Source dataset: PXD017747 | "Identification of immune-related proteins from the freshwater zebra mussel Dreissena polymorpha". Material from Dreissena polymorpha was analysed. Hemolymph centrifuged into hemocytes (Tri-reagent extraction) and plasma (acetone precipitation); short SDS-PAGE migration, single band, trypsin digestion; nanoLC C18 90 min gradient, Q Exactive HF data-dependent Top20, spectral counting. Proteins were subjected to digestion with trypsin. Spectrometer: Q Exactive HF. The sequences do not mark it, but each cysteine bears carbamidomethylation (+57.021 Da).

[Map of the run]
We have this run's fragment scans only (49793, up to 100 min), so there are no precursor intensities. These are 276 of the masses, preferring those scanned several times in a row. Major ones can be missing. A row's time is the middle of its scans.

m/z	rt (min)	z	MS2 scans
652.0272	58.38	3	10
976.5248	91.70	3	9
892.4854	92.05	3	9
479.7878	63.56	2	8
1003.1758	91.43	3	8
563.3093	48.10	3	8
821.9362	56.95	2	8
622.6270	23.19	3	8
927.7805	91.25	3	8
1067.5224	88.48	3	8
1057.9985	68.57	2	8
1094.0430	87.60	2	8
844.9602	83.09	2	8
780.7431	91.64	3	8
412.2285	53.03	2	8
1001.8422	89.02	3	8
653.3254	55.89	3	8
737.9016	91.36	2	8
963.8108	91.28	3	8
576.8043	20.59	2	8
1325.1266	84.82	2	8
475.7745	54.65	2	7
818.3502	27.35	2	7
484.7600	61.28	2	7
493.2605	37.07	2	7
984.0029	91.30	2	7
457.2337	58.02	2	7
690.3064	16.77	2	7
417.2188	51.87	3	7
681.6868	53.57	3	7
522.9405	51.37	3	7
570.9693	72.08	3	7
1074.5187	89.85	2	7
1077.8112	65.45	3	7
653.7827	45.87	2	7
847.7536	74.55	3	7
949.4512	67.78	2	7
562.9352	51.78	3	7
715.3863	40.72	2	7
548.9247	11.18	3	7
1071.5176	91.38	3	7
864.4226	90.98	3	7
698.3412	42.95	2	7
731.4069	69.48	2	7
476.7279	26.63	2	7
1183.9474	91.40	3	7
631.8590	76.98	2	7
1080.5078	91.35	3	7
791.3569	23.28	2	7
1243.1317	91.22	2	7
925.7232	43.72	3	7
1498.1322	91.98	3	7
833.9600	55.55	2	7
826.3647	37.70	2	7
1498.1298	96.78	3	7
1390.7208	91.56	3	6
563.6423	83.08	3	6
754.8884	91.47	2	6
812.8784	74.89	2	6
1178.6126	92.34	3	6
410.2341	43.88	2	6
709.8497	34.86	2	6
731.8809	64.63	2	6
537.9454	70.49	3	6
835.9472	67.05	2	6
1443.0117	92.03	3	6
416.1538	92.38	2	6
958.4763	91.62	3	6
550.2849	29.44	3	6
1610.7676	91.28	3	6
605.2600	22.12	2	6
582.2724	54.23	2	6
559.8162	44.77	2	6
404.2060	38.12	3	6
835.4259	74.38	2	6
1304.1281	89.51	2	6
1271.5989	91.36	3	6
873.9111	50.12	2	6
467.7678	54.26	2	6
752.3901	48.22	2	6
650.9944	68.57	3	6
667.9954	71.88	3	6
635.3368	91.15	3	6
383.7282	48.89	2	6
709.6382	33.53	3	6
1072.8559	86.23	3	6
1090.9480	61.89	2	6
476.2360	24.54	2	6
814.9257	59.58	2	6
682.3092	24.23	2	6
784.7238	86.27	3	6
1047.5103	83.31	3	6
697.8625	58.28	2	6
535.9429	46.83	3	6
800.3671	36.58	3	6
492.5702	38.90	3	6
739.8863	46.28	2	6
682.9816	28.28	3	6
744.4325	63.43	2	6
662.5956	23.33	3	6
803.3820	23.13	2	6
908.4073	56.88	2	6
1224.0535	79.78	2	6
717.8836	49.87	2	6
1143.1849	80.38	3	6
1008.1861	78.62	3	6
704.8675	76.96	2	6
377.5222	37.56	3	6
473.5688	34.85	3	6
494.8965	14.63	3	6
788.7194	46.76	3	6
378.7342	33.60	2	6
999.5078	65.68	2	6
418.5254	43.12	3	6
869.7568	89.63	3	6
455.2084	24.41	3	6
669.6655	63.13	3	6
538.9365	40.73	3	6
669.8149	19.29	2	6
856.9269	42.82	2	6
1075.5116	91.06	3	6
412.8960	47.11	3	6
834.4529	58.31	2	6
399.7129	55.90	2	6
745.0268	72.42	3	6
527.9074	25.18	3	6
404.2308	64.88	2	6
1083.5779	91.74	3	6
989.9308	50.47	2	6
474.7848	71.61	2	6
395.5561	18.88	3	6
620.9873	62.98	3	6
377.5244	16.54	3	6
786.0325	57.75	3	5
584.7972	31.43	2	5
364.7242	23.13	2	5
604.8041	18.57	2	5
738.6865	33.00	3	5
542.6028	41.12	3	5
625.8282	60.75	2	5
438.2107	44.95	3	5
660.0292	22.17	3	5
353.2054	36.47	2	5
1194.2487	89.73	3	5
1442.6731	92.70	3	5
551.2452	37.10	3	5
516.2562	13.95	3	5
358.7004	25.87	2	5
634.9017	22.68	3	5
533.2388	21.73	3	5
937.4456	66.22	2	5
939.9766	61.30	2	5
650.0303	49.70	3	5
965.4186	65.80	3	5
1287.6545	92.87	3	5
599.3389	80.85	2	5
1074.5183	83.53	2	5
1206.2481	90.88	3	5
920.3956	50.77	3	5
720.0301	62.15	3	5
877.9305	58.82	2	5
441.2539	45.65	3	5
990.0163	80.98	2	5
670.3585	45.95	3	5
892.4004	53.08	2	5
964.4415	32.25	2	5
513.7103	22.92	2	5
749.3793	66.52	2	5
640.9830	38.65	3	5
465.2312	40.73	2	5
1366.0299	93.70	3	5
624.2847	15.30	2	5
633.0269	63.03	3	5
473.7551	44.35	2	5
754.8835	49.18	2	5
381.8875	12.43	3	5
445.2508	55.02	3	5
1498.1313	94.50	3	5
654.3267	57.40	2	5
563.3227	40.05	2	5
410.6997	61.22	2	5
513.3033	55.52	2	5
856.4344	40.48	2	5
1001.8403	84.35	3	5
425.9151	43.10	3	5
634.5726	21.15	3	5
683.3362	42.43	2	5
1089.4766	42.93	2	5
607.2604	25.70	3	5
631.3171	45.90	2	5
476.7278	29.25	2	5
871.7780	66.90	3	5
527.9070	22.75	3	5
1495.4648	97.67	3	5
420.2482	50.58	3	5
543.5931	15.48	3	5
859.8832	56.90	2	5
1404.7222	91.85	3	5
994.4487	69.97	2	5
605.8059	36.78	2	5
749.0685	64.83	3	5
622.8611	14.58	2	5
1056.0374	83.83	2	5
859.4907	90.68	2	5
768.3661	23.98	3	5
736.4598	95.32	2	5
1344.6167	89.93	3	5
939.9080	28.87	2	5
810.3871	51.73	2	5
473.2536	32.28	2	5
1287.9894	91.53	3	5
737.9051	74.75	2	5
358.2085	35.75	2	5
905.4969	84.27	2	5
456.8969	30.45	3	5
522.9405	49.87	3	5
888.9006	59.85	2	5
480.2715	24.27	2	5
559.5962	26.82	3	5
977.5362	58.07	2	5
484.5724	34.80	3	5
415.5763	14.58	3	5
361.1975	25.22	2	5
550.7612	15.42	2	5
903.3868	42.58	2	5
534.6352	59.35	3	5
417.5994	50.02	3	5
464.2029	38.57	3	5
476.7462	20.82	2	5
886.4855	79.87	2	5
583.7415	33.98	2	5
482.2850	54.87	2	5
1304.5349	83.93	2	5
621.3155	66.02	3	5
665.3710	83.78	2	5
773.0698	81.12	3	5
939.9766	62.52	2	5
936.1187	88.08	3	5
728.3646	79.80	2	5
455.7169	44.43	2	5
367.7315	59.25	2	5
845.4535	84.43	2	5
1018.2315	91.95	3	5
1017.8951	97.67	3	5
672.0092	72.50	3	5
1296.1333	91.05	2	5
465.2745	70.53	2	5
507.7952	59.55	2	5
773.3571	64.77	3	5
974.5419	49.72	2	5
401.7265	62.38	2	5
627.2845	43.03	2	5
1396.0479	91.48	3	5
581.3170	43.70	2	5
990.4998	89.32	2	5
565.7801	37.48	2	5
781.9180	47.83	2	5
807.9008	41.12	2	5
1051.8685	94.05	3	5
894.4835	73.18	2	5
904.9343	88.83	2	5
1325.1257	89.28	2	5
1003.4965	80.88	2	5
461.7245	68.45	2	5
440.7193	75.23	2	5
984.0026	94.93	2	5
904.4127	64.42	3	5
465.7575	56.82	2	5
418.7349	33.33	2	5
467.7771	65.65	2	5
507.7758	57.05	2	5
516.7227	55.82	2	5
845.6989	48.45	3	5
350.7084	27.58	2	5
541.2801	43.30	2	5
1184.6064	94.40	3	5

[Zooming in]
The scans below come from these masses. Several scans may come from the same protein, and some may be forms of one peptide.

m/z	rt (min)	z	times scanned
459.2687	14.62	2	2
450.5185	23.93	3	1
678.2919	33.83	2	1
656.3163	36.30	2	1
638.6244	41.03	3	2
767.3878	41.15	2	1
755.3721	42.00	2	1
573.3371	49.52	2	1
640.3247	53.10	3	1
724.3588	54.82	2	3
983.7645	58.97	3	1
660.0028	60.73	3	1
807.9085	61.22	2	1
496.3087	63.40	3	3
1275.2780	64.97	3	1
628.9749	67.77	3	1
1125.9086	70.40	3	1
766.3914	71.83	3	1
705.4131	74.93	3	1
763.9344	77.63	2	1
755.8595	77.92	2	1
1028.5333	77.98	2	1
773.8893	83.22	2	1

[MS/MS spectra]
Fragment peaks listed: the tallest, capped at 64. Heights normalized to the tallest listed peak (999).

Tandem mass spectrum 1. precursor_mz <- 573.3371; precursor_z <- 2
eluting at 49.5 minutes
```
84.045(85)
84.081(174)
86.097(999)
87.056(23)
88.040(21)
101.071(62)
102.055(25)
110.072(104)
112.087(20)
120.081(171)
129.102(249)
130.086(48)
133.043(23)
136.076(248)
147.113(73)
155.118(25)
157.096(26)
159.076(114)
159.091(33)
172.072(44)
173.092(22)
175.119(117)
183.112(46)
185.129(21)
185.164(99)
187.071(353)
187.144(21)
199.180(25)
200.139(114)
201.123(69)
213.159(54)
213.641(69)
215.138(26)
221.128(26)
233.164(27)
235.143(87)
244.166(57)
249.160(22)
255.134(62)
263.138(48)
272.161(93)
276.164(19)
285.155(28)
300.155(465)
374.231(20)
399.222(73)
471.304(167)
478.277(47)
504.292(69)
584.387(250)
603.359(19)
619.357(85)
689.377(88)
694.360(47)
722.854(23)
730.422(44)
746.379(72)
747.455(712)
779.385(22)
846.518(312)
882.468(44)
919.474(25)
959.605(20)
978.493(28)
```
ID: DALVYLARPK - 0.99
From: Kindlin-2 N-terminal domain-containing protein (DPMN_096116, A0A9D4LAJ9)
Peaks accounted for: imm. K-NH3 = 84.08; imm. L/I = 86.10; a1 = 88.04; imm. R-NH3 = 112.09; y1-H2O = 129.10; y1-NH3 = 130.09; imm. Y = 136.08; y1 = 147.11; a2 = 159.08; internal-AL = 185.13; internal-LV-CO = 185.16; b2 = 187.07; internal-LV = 213.16; internal-VY-CO = 235.14; y2 = 244.17; internal-VY = 263.14; a3 = 272.16; b3 = 300.16; y6++ = 374.23; b4 = 399.22; y4 = 471.30; internal-YLAR = 504.29; y5 = 584.39; y6-NH3 = 730.42; y6 = 747.46; y7 = 846.52; y8 = 959.61

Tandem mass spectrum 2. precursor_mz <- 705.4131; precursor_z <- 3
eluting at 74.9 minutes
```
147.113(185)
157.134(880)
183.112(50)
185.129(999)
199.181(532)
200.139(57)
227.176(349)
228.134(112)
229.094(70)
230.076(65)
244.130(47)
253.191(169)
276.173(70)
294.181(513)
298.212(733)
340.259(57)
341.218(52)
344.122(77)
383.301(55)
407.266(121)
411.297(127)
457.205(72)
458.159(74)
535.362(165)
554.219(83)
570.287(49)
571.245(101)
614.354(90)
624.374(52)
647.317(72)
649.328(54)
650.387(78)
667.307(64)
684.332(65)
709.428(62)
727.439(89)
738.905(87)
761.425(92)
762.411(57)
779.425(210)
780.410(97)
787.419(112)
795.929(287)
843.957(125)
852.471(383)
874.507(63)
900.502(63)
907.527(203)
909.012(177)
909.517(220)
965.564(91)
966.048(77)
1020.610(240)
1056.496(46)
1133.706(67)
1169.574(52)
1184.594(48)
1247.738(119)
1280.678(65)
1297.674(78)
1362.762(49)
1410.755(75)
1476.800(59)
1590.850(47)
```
ID: ALLLLNNDNILKEDKIFK - 0.75; or another sequence or form - 0.25
Peaks accounted for: y1 = 147.11; a2 = 157.13; b2 = 185.13; internal-LL-CO = 199.18; internal-LN-CO = 200.14; internal-LL = 227.18; internal-LN = 228.13; internal-NN = 229.09; internal-ND = 230.08; internal-DK = 244.13; y2-H2O = 276.17; y2 = 294.18; b3 = 298.21; internal-LLL = 340.26; internal-LLN = 341.22; internal-NND = 344.12; a4 = 383.30; y3 = 407.27; b4 = 411.30; internal-LNND = 457.21; y4 = 535.36; y10++ = 624.37; y5 = 650.39; y12++ = 738.91; y6-H2O = 761.43; y6-NH3 = 762.41; y6 = 779.43; y13-NH3++ = 787.42; y13++ = 795.93; y14-NH3++ = 843.96; y14++ = 852.47; y15-NH3++ = 900.50; y7 = 907.53; y15++ = 909.01; y15++ isotope = 909.52; y16++ = 965.56; y8 = 1020.61; y10 = 1247.74; y11 = 1362.76; y12 = 1476.80; y13 = 1590.85

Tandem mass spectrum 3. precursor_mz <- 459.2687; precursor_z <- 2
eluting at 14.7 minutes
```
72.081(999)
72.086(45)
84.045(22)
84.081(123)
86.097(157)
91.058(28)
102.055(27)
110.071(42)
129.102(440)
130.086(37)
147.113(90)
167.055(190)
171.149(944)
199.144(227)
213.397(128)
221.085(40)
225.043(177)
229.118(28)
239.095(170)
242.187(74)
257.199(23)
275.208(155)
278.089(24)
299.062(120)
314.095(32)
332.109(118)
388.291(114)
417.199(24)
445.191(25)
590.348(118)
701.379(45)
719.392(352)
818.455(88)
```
ID: VVESDLKK - 0.99
From: NTR domain-containing protein (DPMN_153652, A0A9D4FQB4)
Peaks accounted for: imm. V = 72.08; imm. E-H2O = 84.05; imm. K-NH3 = 84.08; imm. L/I = 86.10; imm. E = 102.06; y1-H2O = 129.10; y1-NH3 = 130.09; y1 = 147.11; a2 = 171.15; b2 = 199.14; internal-VE = 229.12; internal-LK = 242.19; y2-H2O = 257.20; y2 = 275.21; internal-ESD-H2O = 314.10; internal-ESD = 332.11; y3 = 388.29; internal-ESDL = 445.19; y5 = 590.35; y6-H2O = 701.38; y6 = 719.39; y7 = 818.46

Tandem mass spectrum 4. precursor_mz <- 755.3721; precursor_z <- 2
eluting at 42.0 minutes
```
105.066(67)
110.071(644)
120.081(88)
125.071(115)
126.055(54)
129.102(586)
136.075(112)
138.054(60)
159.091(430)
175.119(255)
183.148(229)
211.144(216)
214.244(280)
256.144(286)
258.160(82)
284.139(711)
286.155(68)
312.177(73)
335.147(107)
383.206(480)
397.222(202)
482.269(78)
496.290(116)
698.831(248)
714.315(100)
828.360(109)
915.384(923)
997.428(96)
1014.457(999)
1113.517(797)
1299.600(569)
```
ID: IPWVVSNNQHCR - 0.99
From: Uncharacterized protein (DPMN_039097, A0A9D4RP99)
Peaks accounted for: imm. H = 110.07; imm. W = 159.09; y1 = 175.12; a2 = 183.15; b2 = 211.14; internal-PW-CO = 256.14; internal-WV-CO = 258.16; internal-PW = 284.14; internal-WV = 286.16; y2 = 335.15; internal-PWV = 383.21; b3 = 397.22; b4 = 496.29; y11++ = 698.83; y5 = 714.32; y6 = 828.36; y7 = 915.38; y8-NH3 = 997.43; y8 = 1014.46; y9 = 1113.52; y10 = 1299.60

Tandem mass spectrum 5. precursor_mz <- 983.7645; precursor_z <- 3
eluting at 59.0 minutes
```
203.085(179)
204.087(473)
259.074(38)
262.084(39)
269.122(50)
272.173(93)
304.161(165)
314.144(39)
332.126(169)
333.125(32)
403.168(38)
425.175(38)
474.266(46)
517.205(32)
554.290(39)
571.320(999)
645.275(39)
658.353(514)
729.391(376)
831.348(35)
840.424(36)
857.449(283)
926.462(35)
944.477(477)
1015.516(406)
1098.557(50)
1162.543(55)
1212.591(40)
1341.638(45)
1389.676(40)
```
ID: no reliable match
Seems to contain ions of: AMEAGGQTTFCLQM(ox)ENM(ox)ASQASPGIER/3 at m/z 983.10, with b2 = 203.09; y2 = 304.16; b3 = 332.13; b4 = 403.17; y4 = 474.27; b6 = 517.21; y5 = 571.32; y6 = 658.35; y7 = 729.39; y8 = 857.45; y9 = 944.48; y10 = 1015.52

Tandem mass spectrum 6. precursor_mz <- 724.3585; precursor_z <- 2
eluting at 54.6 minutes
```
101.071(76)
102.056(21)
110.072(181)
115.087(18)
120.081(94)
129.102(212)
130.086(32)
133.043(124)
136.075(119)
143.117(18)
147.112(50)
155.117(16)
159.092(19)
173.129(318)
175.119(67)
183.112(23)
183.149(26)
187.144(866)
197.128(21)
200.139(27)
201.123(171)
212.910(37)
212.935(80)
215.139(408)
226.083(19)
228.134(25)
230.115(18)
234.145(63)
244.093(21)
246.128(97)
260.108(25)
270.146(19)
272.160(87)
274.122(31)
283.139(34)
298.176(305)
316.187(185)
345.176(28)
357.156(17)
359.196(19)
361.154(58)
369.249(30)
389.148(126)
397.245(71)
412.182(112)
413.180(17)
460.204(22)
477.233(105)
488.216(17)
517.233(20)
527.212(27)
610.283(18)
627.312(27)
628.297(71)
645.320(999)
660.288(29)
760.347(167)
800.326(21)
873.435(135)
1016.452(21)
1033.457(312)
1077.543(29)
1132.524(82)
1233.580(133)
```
ID: no confident match

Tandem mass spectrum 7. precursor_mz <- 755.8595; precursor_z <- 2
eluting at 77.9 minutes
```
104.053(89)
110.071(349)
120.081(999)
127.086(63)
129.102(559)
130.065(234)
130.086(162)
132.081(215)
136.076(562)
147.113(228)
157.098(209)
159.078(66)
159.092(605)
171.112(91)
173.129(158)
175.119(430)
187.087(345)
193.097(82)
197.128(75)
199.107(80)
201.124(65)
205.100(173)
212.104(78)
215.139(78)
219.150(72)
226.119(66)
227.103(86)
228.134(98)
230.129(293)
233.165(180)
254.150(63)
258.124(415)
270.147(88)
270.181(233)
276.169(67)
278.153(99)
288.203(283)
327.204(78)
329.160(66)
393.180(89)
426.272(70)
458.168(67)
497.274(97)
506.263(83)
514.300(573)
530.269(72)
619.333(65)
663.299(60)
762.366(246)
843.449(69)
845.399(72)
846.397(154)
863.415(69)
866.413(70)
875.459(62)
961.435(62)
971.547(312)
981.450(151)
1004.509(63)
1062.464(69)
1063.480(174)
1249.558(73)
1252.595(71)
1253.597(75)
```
ID: AWASLDCSLIDMK at M+1 - 0.98
From: PurE domain-containing protein (DPMN_107714, A0A9D4QK77)
Peaks accounted for: imm. M = 104.05; y1-H2O = 129.10; y1-NH3 = 130.09; y1 = 147.11; imm. W = 159.09; a2 = 230.13; b2 = 258.12; y2 = 278.15; b3 = 329.16; y3 = 393.18; y4 = 506.26; y7 = 866.41; y11 = 1252.60; y11 isotope = 1253.60

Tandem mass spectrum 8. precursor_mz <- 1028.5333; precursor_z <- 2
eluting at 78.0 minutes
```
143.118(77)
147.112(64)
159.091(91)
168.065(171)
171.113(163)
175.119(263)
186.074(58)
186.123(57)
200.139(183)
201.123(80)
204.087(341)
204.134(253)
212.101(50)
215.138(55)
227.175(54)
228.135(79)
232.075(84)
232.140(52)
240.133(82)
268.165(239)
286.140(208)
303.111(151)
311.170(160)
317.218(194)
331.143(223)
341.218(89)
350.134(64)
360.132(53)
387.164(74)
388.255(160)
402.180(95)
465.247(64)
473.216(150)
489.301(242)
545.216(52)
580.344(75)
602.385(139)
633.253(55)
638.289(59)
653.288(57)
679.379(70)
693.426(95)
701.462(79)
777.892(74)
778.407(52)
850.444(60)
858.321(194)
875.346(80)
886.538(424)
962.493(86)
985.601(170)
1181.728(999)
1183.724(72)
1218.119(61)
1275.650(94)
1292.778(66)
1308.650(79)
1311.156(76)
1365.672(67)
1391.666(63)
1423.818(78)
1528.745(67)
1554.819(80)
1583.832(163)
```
ID: GLCAACNQPVVGQVITALGK - 0.99
From: LIM zinc-binding domain-containing protein (DPMN_008445, A0A9D4MW54)
Peaks accounted for: a2 = 143.12; y1 = 147.11; b2 = 171.11; y2-H2O = 186.12; internal-QV-CO = 200.14; y2 = 204.13; internal-IT = 215.14; internal-QV = 228.14; internal-CA = 232.08; internal-CAA = 303.11; y3 = 317.22; b3 = 331.14; internal-QVI = 341.22; y4 = 388.26; b4 = 402.18; b5 = 473.22; y5 = 489.30; internal-PVVGQV = 580.34; y6 = 602.39; b6 = 633.25; y7 = 701.46; b8-NH3 = 858.32; b8 = 875.35; y9 = 886.54; y10 = 985.60; y12 = 1181.73; y14 = 1423.82

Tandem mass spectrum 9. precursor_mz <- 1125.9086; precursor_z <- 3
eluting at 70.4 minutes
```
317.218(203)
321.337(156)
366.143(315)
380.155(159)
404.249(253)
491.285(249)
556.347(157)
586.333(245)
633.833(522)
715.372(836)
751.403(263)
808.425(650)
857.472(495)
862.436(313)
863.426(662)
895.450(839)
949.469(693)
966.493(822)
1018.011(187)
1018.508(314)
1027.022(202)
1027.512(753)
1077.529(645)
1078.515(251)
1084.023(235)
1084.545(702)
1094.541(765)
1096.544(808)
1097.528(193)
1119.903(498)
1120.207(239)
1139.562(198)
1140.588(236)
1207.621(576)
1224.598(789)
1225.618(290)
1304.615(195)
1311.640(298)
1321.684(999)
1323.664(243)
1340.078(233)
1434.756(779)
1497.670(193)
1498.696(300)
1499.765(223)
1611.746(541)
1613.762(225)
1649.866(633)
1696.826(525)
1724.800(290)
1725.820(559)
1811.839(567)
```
ID: no peptide assigned
Seems to contain ions of: RTGSLAEFSFQSGENISKLNIQASGPYSSVAK/3 at m/z 1125.24, with y3 = 317.22; y4 = 404.25; y5 = 491.29; b6 = 586.33; b7 = 715.37; y7 = 751.40; y8 = 808.43; b8 = 862.44; y9 = 895.45; b9 = 949.47; y10 = 966.49; y11 = 1094.54; b10 = 1096.54; b11 = 1224.60; b12 = 1311.64; y14 = 1434.76; b15 = 1611.75

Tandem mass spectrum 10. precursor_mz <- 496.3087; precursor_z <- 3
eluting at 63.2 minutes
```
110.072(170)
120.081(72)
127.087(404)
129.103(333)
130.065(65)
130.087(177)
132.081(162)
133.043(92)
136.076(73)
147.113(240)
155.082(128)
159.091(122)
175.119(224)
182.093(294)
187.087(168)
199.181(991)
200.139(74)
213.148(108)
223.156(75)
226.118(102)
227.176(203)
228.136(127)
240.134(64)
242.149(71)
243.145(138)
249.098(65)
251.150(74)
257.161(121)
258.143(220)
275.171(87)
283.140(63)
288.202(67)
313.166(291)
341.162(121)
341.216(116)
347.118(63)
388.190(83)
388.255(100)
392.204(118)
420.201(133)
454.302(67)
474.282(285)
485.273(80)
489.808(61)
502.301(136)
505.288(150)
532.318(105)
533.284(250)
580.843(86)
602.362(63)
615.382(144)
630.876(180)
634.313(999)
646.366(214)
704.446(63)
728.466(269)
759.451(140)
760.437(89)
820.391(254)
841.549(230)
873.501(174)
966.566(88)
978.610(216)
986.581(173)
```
ID: IIGPQHILLNLQK - 0.75; or another sequence or form - 0.25
Peaks accounted for: imm. H = 110.07; y1-H2O = 129.10; y1-NH3 = 130.09; y1 = 147.11; a2 = 199.18; b2 = 227.18; y2-H2O = 257.16; y2-NH3 = 258.14; y2 = 275.17; internal-GPQ = 283.14; internal-LLN = 341.22; y3 = 388.26; internal-GPQH = 420.20; internal-ILLN = 454.30; y4-NH3 = 485.27; y8++ = 489.81; y4 = 502.30; y10++ = 602.36; y5 = 615.38; y11++ = 630.88; b6 = 646.37; y6 = 728.47; b7 = 759.45; y7 = 841.55; y8 = 978.61

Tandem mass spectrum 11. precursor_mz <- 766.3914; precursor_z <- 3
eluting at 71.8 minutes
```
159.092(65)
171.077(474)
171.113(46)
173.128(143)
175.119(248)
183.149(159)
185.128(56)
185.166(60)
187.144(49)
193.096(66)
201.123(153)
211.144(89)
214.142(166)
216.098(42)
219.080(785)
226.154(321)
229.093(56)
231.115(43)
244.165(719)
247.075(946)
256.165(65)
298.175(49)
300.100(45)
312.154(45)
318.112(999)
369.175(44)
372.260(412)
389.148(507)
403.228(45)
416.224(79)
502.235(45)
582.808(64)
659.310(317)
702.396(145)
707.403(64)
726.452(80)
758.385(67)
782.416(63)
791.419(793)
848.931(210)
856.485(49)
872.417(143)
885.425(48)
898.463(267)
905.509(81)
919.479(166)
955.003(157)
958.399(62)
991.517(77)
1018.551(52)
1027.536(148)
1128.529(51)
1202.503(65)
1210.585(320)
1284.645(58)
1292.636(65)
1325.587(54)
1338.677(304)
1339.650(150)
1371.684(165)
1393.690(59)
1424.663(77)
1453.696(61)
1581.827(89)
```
ID: DMAAIVDPISYTDRYVDKPK - 0.99
From: Uncharacterized protein (DPMN_035212, A0A9D4RMP5)
Peaks accounted for: internal-IS-CO = 173.13; internal-PI-CO = 183.15; internal-AI = 185.13; internal-IS = 201.12; internal-PI = 211.14; a2 = 219.08; y2-H2O = 226.15; y2 = 244.17; b2 = 247.08; internal-AAI = 256.17; internal-PIS = 298.18; b3-H2O = 300.10; internal-VDP = 312.15; b3 = 318.11; y3 = 372.26; b4 = 389.15; b5 = 502.24; y13-H2O++ = 782.42; y13++ = 791.42; y14++ = 848.93; y15++ = 898.46; y7 = 905.51; y16++ = 955.00; y10 = 1284.65; y11 = 1371.68; y13 = 1581.83

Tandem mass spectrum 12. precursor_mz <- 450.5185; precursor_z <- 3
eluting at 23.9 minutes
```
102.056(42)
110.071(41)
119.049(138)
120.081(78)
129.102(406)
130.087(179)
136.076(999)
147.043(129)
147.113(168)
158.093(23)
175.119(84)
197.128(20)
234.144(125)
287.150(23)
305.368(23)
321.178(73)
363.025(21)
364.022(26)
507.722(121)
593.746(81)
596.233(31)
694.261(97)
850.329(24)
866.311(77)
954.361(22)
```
ID: YGDFRDCDSSK - 0.99
From: Sphingomyelin phosphodiesterase (DPMN_009325, A0A9D4RXY7)
Peaks accounted for: imm. F = 120.08; y1-H2O = 129.10; y1-NH3 = 130.09; imm. Y = 136.08; y1 = 147.11; y2 = 234.14; y3 = 321.18; y8++ = 507.72; y10++ = 593.75; y5 = 596.23; y7-NH3 = 850.33

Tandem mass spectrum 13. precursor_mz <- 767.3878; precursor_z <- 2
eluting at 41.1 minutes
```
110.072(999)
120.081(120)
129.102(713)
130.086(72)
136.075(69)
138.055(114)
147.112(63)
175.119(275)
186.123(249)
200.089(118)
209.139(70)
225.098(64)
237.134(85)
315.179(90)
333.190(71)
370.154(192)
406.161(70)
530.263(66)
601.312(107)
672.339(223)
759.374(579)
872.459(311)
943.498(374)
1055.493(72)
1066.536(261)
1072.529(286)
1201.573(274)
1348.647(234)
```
ID: GKFEEALSAAGNSPR - 0.99
From: Methyltransferase domain-containing protein (DPMN_097580, A0A9D4LBD6)
Peaks accounted for: imm. F = 120.08; y1 = 175.12; b2 = 186.12; b3-H2O = 315.18; b3 = 333.19; internal-FEE = 406.16; y5 = 530.26; y6 = 601.31; y7 = 672.34; y8 = 759.37; y9 = 872.46; y10 = 943.50; y11-NH3 = 1055.49; y11 = 1072.53; y12 = 1201.57; y13 = 1348.65

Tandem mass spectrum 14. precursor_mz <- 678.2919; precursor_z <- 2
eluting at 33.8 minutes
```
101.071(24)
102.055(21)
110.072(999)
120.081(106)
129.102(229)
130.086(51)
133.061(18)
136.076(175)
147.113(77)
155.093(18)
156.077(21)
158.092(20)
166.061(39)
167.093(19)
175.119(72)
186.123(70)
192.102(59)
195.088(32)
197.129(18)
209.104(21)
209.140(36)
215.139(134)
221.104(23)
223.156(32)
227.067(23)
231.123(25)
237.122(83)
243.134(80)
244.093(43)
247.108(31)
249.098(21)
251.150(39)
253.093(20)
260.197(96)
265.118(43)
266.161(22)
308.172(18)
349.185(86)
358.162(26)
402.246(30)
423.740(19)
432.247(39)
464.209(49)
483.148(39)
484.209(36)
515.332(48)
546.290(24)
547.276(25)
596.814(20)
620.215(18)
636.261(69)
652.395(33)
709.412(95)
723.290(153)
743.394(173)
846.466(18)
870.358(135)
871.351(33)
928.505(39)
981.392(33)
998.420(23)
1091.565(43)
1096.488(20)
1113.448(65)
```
ID: LEDQFSGDDSSR - 0.99
From: NTR domain-containing protein (DPMN_153652, A0A9D4FQB4)
Peaks accounted for: imm. Q = 101.07; imm. E = 102.06; imm. F = 120.08; y1-NH3 = 158.09; y1 = 175.12; a2 = 215.14; b2 = 243.13; y3 = 349.19; b3 = 358.16; y4 = 464.21; y6 = 636.26; y7 = 723.29; y8 = 870.36; y9-NH3 = 981.39; y9 = 998.42; y10 = 1113.45

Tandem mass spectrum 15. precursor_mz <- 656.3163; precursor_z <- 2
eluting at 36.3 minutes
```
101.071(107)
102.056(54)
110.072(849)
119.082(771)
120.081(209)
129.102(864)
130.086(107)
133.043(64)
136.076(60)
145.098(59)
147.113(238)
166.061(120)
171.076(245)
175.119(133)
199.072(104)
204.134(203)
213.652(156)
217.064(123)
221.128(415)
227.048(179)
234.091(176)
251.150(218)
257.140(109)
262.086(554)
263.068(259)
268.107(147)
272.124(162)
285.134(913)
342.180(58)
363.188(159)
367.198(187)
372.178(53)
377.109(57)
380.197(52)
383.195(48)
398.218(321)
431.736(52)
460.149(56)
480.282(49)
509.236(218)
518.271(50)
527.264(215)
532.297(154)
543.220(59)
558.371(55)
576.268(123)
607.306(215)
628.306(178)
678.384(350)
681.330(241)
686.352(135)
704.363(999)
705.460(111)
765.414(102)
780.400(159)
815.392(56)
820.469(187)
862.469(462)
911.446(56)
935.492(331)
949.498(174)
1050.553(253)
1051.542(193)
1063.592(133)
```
ID: TCTSPSPTLYGK - 0.99
From: C1q domain-containing protein (DPMN_184891, A0A9D4I6T2)
Peaks accounted for: y1-H2O = 129.10; y1-NH3 = 130.09; imm. C(cam) = 133.04; imm. Y = 136.08; y1 = 147.11; y2 = 204.13; a2 = 234.09; b2 = 262.09; internal-SPS = 272.12; y3 = 367.20; internal-PSPT = 383.20; y8++ = 431.74; y4 = 480.28; y6 = 678.38; y7 = 765.41; y8 = 862.47; y9 = 949.50; y10 = 1050.55
Further peaks fit a co-eluting peptide: LSSNMVYQQSR/2 at m/z 656.82, with y1 = 175.12; y4 = 518.27; y5 = 681.33; y6 = 780.40; y7 = 911.45

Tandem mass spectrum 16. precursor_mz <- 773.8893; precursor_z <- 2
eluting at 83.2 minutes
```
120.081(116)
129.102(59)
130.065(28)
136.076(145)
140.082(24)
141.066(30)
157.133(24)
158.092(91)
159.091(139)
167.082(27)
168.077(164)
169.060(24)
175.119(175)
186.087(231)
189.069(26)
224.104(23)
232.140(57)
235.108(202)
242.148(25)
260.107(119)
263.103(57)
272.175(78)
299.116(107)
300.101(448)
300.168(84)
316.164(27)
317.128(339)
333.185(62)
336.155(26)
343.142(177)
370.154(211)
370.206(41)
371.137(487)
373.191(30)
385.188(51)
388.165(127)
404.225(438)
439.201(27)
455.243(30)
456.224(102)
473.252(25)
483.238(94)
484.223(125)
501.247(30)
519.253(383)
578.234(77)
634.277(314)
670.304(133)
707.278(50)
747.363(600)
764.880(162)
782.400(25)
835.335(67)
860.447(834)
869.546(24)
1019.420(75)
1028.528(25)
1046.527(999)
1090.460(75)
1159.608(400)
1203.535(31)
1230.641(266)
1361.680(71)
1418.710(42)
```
ID: QGMALWLLDDATGR - 0.75; or another sequence or form - 0.25
Peaks accounted for: a2 = 158.09; imm. W = 159.09; b2-H2O = 168.08; b2-NH3 = 169.06; y1 = 175.12; b2 = 186.09; internal-GM = 189.07; y2 = 232.14; internal-GMA = 260.11; internal-LW-CO = 272.18; b3-H2O = 299.12; b3-NH3 = 300.10; internal-LW = 300.17; y3-NH3 = 316.16; b3 = 317.13; y3 = 333.19; b4-H2O = 370.15; b4-NH3 = 371.14; internal-GMAL = 373.19; b4 = 388.17; y4 = 404.23; a5 = 473.25; b5-H2O = 483.24; b5-NH3 = 484.22; b5 = 501.25; y5 = 519.25; y6 = 634.28; b6-NH3 = 670.30; y7 = 747.36; precursor-H2O++ = 764.88; b7-H2O = 782.40; y8 = 860.45; b9 = 1028.53; y9 = 1046.53; y10 = 1159.61; y11 = 1230.64; y12 = 1361.68; y13 = 1418.71

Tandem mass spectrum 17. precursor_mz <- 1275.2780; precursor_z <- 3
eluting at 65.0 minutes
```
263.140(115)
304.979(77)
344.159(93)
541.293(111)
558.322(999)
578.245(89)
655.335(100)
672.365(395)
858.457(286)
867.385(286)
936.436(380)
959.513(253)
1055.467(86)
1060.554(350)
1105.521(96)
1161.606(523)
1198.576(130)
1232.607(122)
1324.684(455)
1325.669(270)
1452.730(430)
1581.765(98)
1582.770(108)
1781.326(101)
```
ID: YVPTYTDTTRPAQTGGGGGDVFEGAYTTTSVNPNLSK at M+1 - 0.85; or another sequence or form - 0.15
From: PFU domain-containing protein (DPMN_057134, A0A9D4HVR4)
Peaks accounted for: b2 = 263.14; y5-NH3 = 541.29; y5 = 558.32; internal-PTYTD = 578.25; y6-NH3 = 655.34; y6 = 672.37; y8 = 858.46; y9 = 959.51; y10 = 1060.55; y23-H2O++ = 1105.52; y11 = 1161.61; b10 = 1198.58; y12 = 1324.68; y14 = 1452.73; y15 = 1581.77; y15 isotope = 1582.77

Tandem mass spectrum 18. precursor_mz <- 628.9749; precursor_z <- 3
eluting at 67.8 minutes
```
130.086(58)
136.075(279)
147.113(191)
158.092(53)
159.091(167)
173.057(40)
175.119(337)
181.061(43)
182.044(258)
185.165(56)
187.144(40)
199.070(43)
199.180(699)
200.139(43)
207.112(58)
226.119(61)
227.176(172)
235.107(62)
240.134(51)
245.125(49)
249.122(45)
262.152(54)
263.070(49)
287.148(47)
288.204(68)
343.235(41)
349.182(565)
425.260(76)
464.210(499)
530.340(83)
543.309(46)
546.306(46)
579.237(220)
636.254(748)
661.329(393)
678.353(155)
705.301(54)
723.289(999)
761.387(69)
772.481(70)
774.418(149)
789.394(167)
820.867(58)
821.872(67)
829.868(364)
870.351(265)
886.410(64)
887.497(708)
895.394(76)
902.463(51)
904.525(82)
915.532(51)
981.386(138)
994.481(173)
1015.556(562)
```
Against scan 14, the neutral mass is about 529.33 Da heavier. Recurring here: that scan's y1, y3, y4, y6, y7 and y8. Shifted by that mass: scan 14's b2 to 772.48 (b6 here), b3 to 887.50 (b7 here).
ID: LIFRLEDQFSGDDSSR - 0.99
From: NTR domain-containing protein (DPMN_153652, A0A9D4FQB4)
Peaks accounted for: y1-NH3 = 158.09; internal-GD = 173.06; y1 = 175.12; a2 = 199.18; internal-FS-CO = 207.11; b2 = 227.18; internal-FS = 235.11; y2-NH3 = 245.13; y2 = 262.15; y3 = 349.18; y4 = 464.21; b4 = 530.34; internal-FRLE = 546.31; y5 = 579.24; y6 = 636.25; y7 = 723.29; b6 = 772.48; y14-H2O++ = 820.87; y14++ = 829.87; y8 = 870.35; y15++ = 886.41; b7 = 887.50; y9-NH3 = 981.39; b8 = 1015.56

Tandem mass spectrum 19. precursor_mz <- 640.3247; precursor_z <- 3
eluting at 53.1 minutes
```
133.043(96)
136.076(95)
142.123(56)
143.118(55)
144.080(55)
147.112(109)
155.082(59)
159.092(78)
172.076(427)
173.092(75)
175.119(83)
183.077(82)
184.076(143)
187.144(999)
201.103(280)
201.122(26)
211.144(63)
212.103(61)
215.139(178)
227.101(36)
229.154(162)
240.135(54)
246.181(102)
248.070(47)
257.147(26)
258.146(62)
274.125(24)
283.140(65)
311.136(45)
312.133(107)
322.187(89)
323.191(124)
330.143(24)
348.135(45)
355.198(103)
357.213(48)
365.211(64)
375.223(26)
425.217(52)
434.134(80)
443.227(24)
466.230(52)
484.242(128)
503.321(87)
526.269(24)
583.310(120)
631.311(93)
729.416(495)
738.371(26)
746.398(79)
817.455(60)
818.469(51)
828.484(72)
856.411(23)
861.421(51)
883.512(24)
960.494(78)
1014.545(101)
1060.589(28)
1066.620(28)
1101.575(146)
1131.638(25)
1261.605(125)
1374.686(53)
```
ID: no reliable match

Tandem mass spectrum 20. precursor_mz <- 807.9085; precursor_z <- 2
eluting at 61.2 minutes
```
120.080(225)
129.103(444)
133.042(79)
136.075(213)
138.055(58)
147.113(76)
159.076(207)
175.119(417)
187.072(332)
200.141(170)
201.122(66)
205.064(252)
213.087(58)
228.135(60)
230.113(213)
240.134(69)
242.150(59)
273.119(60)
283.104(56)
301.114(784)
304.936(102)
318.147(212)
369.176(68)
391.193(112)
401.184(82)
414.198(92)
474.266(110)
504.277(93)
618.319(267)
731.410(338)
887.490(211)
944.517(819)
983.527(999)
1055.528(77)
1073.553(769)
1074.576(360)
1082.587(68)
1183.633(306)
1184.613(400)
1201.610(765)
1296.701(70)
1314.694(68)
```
ID: DANIQEGGVINLSER - 0.99
From: Uncharacterized protein (DPMN_003946, A0A9D4RT42)
Peaks accounted for: a2 = 159.08; y1 = 175.12; b2 = 187.07; internal-NI-CO = 200.14; internal-LS = 201.12; internal-NI = 228.14; internal-IQ = 242.15; a3 = 273.12; b3-H2O = 283.10; b3 = 301.11; y3 = 391.19; b4 = 414.20; y4 = 504.28; y5 = 618.32; y6 = 731.41; y8 = 887.49; y9 = 944.52; y10 = 1073.55; y11 = 1201.61; y12-H2O = 1296.70; y12 = 1314.69

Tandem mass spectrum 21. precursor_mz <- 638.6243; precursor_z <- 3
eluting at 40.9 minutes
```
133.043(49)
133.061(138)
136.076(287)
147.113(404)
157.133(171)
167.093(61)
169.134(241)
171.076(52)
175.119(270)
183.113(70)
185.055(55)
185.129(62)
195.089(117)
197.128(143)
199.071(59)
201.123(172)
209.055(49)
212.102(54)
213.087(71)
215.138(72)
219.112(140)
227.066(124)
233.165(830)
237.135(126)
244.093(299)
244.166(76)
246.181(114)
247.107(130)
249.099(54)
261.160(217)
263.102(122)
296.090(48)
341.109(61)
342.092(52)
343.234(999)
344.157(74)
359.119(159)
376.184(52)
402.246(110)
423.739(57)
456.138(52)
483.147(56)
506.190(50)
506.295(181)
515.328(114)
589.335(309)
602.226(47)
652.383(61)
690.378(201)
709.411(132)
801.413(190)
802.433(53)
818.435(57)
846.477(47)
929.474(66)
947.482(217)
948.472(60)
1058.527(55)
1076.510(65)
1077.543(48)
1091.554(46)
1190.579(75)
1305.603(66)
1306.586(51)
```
ID: unidentified

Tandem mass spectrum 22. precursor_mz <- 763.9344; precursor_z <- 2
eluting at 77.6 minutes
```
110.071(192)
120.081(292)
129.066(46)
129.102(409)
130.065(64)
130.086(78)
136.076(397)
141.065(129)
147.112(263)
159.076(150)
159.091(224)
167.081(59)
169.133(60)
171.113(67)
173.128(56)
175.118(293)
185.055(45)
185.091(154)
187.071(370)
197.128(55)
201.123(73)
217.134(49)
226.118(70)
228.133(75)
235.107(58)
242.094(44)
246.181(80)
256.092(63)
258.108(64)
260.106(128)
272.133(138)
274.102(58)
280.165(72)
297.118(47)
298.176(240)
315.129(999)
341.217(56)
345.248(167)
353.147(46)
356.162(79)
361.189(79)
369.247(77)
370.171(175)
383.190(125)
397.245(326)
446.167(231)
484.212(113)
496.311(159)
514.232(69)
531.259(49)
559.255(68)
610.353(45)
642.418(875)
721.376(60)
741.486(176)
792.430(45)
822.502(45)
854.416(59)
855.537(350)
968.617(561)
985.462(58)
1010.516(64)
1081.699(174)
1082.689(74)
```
ID: GEQMILNVPSIVVK - 0.99
From: Uncharacterized protein (DPMN_029014, A0A9D4REV8)
Peaks accounted for: y1-H2O = 129.10; y1-NH3 = 130.09; y1 = 147.11; a2 = 159.08; internal-PS-H2O = 167.08; internal-VP-CO = 169.13; internal-SI-CO = 173.13; internal-PS = 185.09; b2 = 187.07; internal-VP = 197.13; internal-SI = 201.12; internal-LN = 228.13; y2 = 246.18; internal-EQ = 258.11; internal-QM = 260.11; internal-PSI-H2O = 280.17; b3-H2O = 297.12; internal-PSI = 298.18; b3 = 315.13; internal-ILN = 341.22; y3 = 345.25; internal-VPSI = 397.25; b4 = 446.17; internal-PSIVV = 496.31; a5 = 531.26; b5 = 559.26; y6 = 642.42; y7 = 741.49; y8 = 855.54; y9 = 968.62; y10 = 1081.70

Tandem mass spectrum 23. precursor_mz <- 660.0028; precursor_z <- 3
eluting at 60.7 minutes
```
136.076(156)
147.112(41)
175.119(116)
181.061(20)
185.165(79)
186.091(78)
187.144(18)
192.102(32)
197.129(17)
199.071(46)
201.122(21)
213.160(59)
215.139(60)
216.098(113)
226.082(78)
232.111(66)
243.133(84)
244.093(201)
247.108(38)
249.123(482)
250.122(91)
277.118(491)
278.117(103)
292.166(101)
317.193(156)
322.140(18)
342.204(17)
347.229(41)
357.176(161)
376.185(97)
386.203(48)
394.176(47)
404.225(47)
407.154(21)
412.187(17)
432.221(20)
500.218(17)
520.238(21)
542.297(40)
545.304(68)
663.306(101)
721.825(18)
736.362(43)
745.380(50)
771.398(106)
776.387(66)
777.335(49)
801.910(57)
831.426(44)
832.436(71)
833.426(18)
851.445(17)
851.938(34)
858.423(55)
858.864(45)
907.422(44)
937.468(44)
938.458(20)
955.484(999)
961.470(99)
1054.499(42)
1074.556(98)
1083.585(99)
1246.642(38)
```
ID: FEVLENYKPSPELDAAR - 0.99
From: NTR domain-containing protein (DPMN_133450, A0A9D4FX10)
Peaks accounted for: imm. Y = 136.08; y1 = 175.12; internal-VL-CO = 185.17; internal-VL = 213.16; internal-LE-CO = 215.14; internal-EN-CO = 216.10; internal-EN-H2O = 226.08; internal-LE = 243.13; internal-EN = 244.09; a2 = 249.12; b2 = 277.12; internal-YK = 292.17; y3 = 317.19; internal-EVL = 342.20; internal-LEN = 357.18; b3 = 376.19; y7++ = 386.20; internal-ENY = 407.15; y4 = 432.22; internal-LENY = 520.24; y10++ = 542.30; y5 = 545.30; y13-H2O++ = 736.36; y7 = 771.40; y14++ = 801.91; y15++ = 851.45; y9-H2O = 937.47; y9-NH3 = 938.46; y9 = 955.48; y10 = 1083.59; y11 = 1246.64

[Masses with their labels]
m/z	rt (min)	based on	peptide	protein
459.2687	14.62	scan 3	VVESDLKK	NTR domain-containing protein (A0A9D4FQB4)
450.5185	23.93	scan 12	YGDFRDCDSSK	Sphingomyelin phosphodiesterase (A0A9D4RXY7)
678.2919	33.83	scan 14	LEDQFSGDDSSR	NTR domain-containing protein (A0A9D4FQB4)
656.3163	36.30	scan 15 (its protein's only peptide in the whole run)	TCTSPSPTLYGK	C1q domain-containing protein (A0A9D4I6T2) (rests on one peptide)
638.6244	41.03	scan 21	not assigned	-
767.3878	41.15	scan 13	GKFEEALSAAGNSPR	Methyltransferase domain-containing protein (A0A9D4LBD6)
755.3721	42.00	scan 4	IPWVVSNNQHCR	Uncharacterized protein (A0A9D4RP99)
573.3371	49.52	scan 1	DALVYLARPK	Kindlin-2 N-terminal domain-containing protein (A0A9D4LAJ9)
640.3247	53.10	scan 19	not assigned	-
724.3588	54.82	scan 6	not assigned	-
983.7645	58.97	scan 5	not assigned	-
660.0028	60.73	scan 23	FEVLENYKPSPELDAAR	NTR domain-containing protein (A0A9D4FX10)
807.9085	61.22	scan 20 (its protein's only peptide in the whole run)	DANIQEGGVINLSER	Uncharacterized protein (A0A9D4RT42) (rests on one peptide)
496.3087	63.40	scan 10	IIGPQHILLNLQK (uncertain)	-
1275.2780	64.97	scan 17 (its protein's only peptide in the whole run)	YVPTYTDTTRPAQTGGGGGDVFEGAYTTTSVNPNLSK at M+1	PFU domain-containing protein (A0A9D4HVR4) (rests on one peptide)
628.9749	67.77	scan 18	LIFRLEDQFSGDDSSR	NTR domain-containing protein (A0A9D4FQB4)
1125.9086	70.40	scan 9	not assigned	-
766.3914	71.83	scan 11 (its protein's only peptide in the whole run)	DMAAIVDPISYTDRYVDKPK	Uncharacterized protein (A0A9D4RMP5) (rests on one peptide)
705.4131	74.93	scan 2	ALLLLNNDNILKEDKIFK (uncertain)	-
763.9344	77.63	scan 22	GEQMILNVPSIVVK	Uncharacterized protein (A0A9D4REV8)
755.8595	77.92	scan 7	AWASLDCSLIDMK at M+1	PurE domain-containing protein (A0A9D4QK77)
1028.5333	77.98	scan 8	GLCAACNQPVVGQVITALGK	LIM zinc-binding domain-containing protein (A0A9D4MW54)
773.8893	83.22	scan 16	QGMALWLLDDATGR (uncertain)	-

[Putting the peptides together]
- Scans 3, 14 and 18: 3 peptides of NTR domain-containing protein (DPMN_153652, A0A9D4FQB4). These scans cover residues 523-530 and 564-579 of its 790 residues.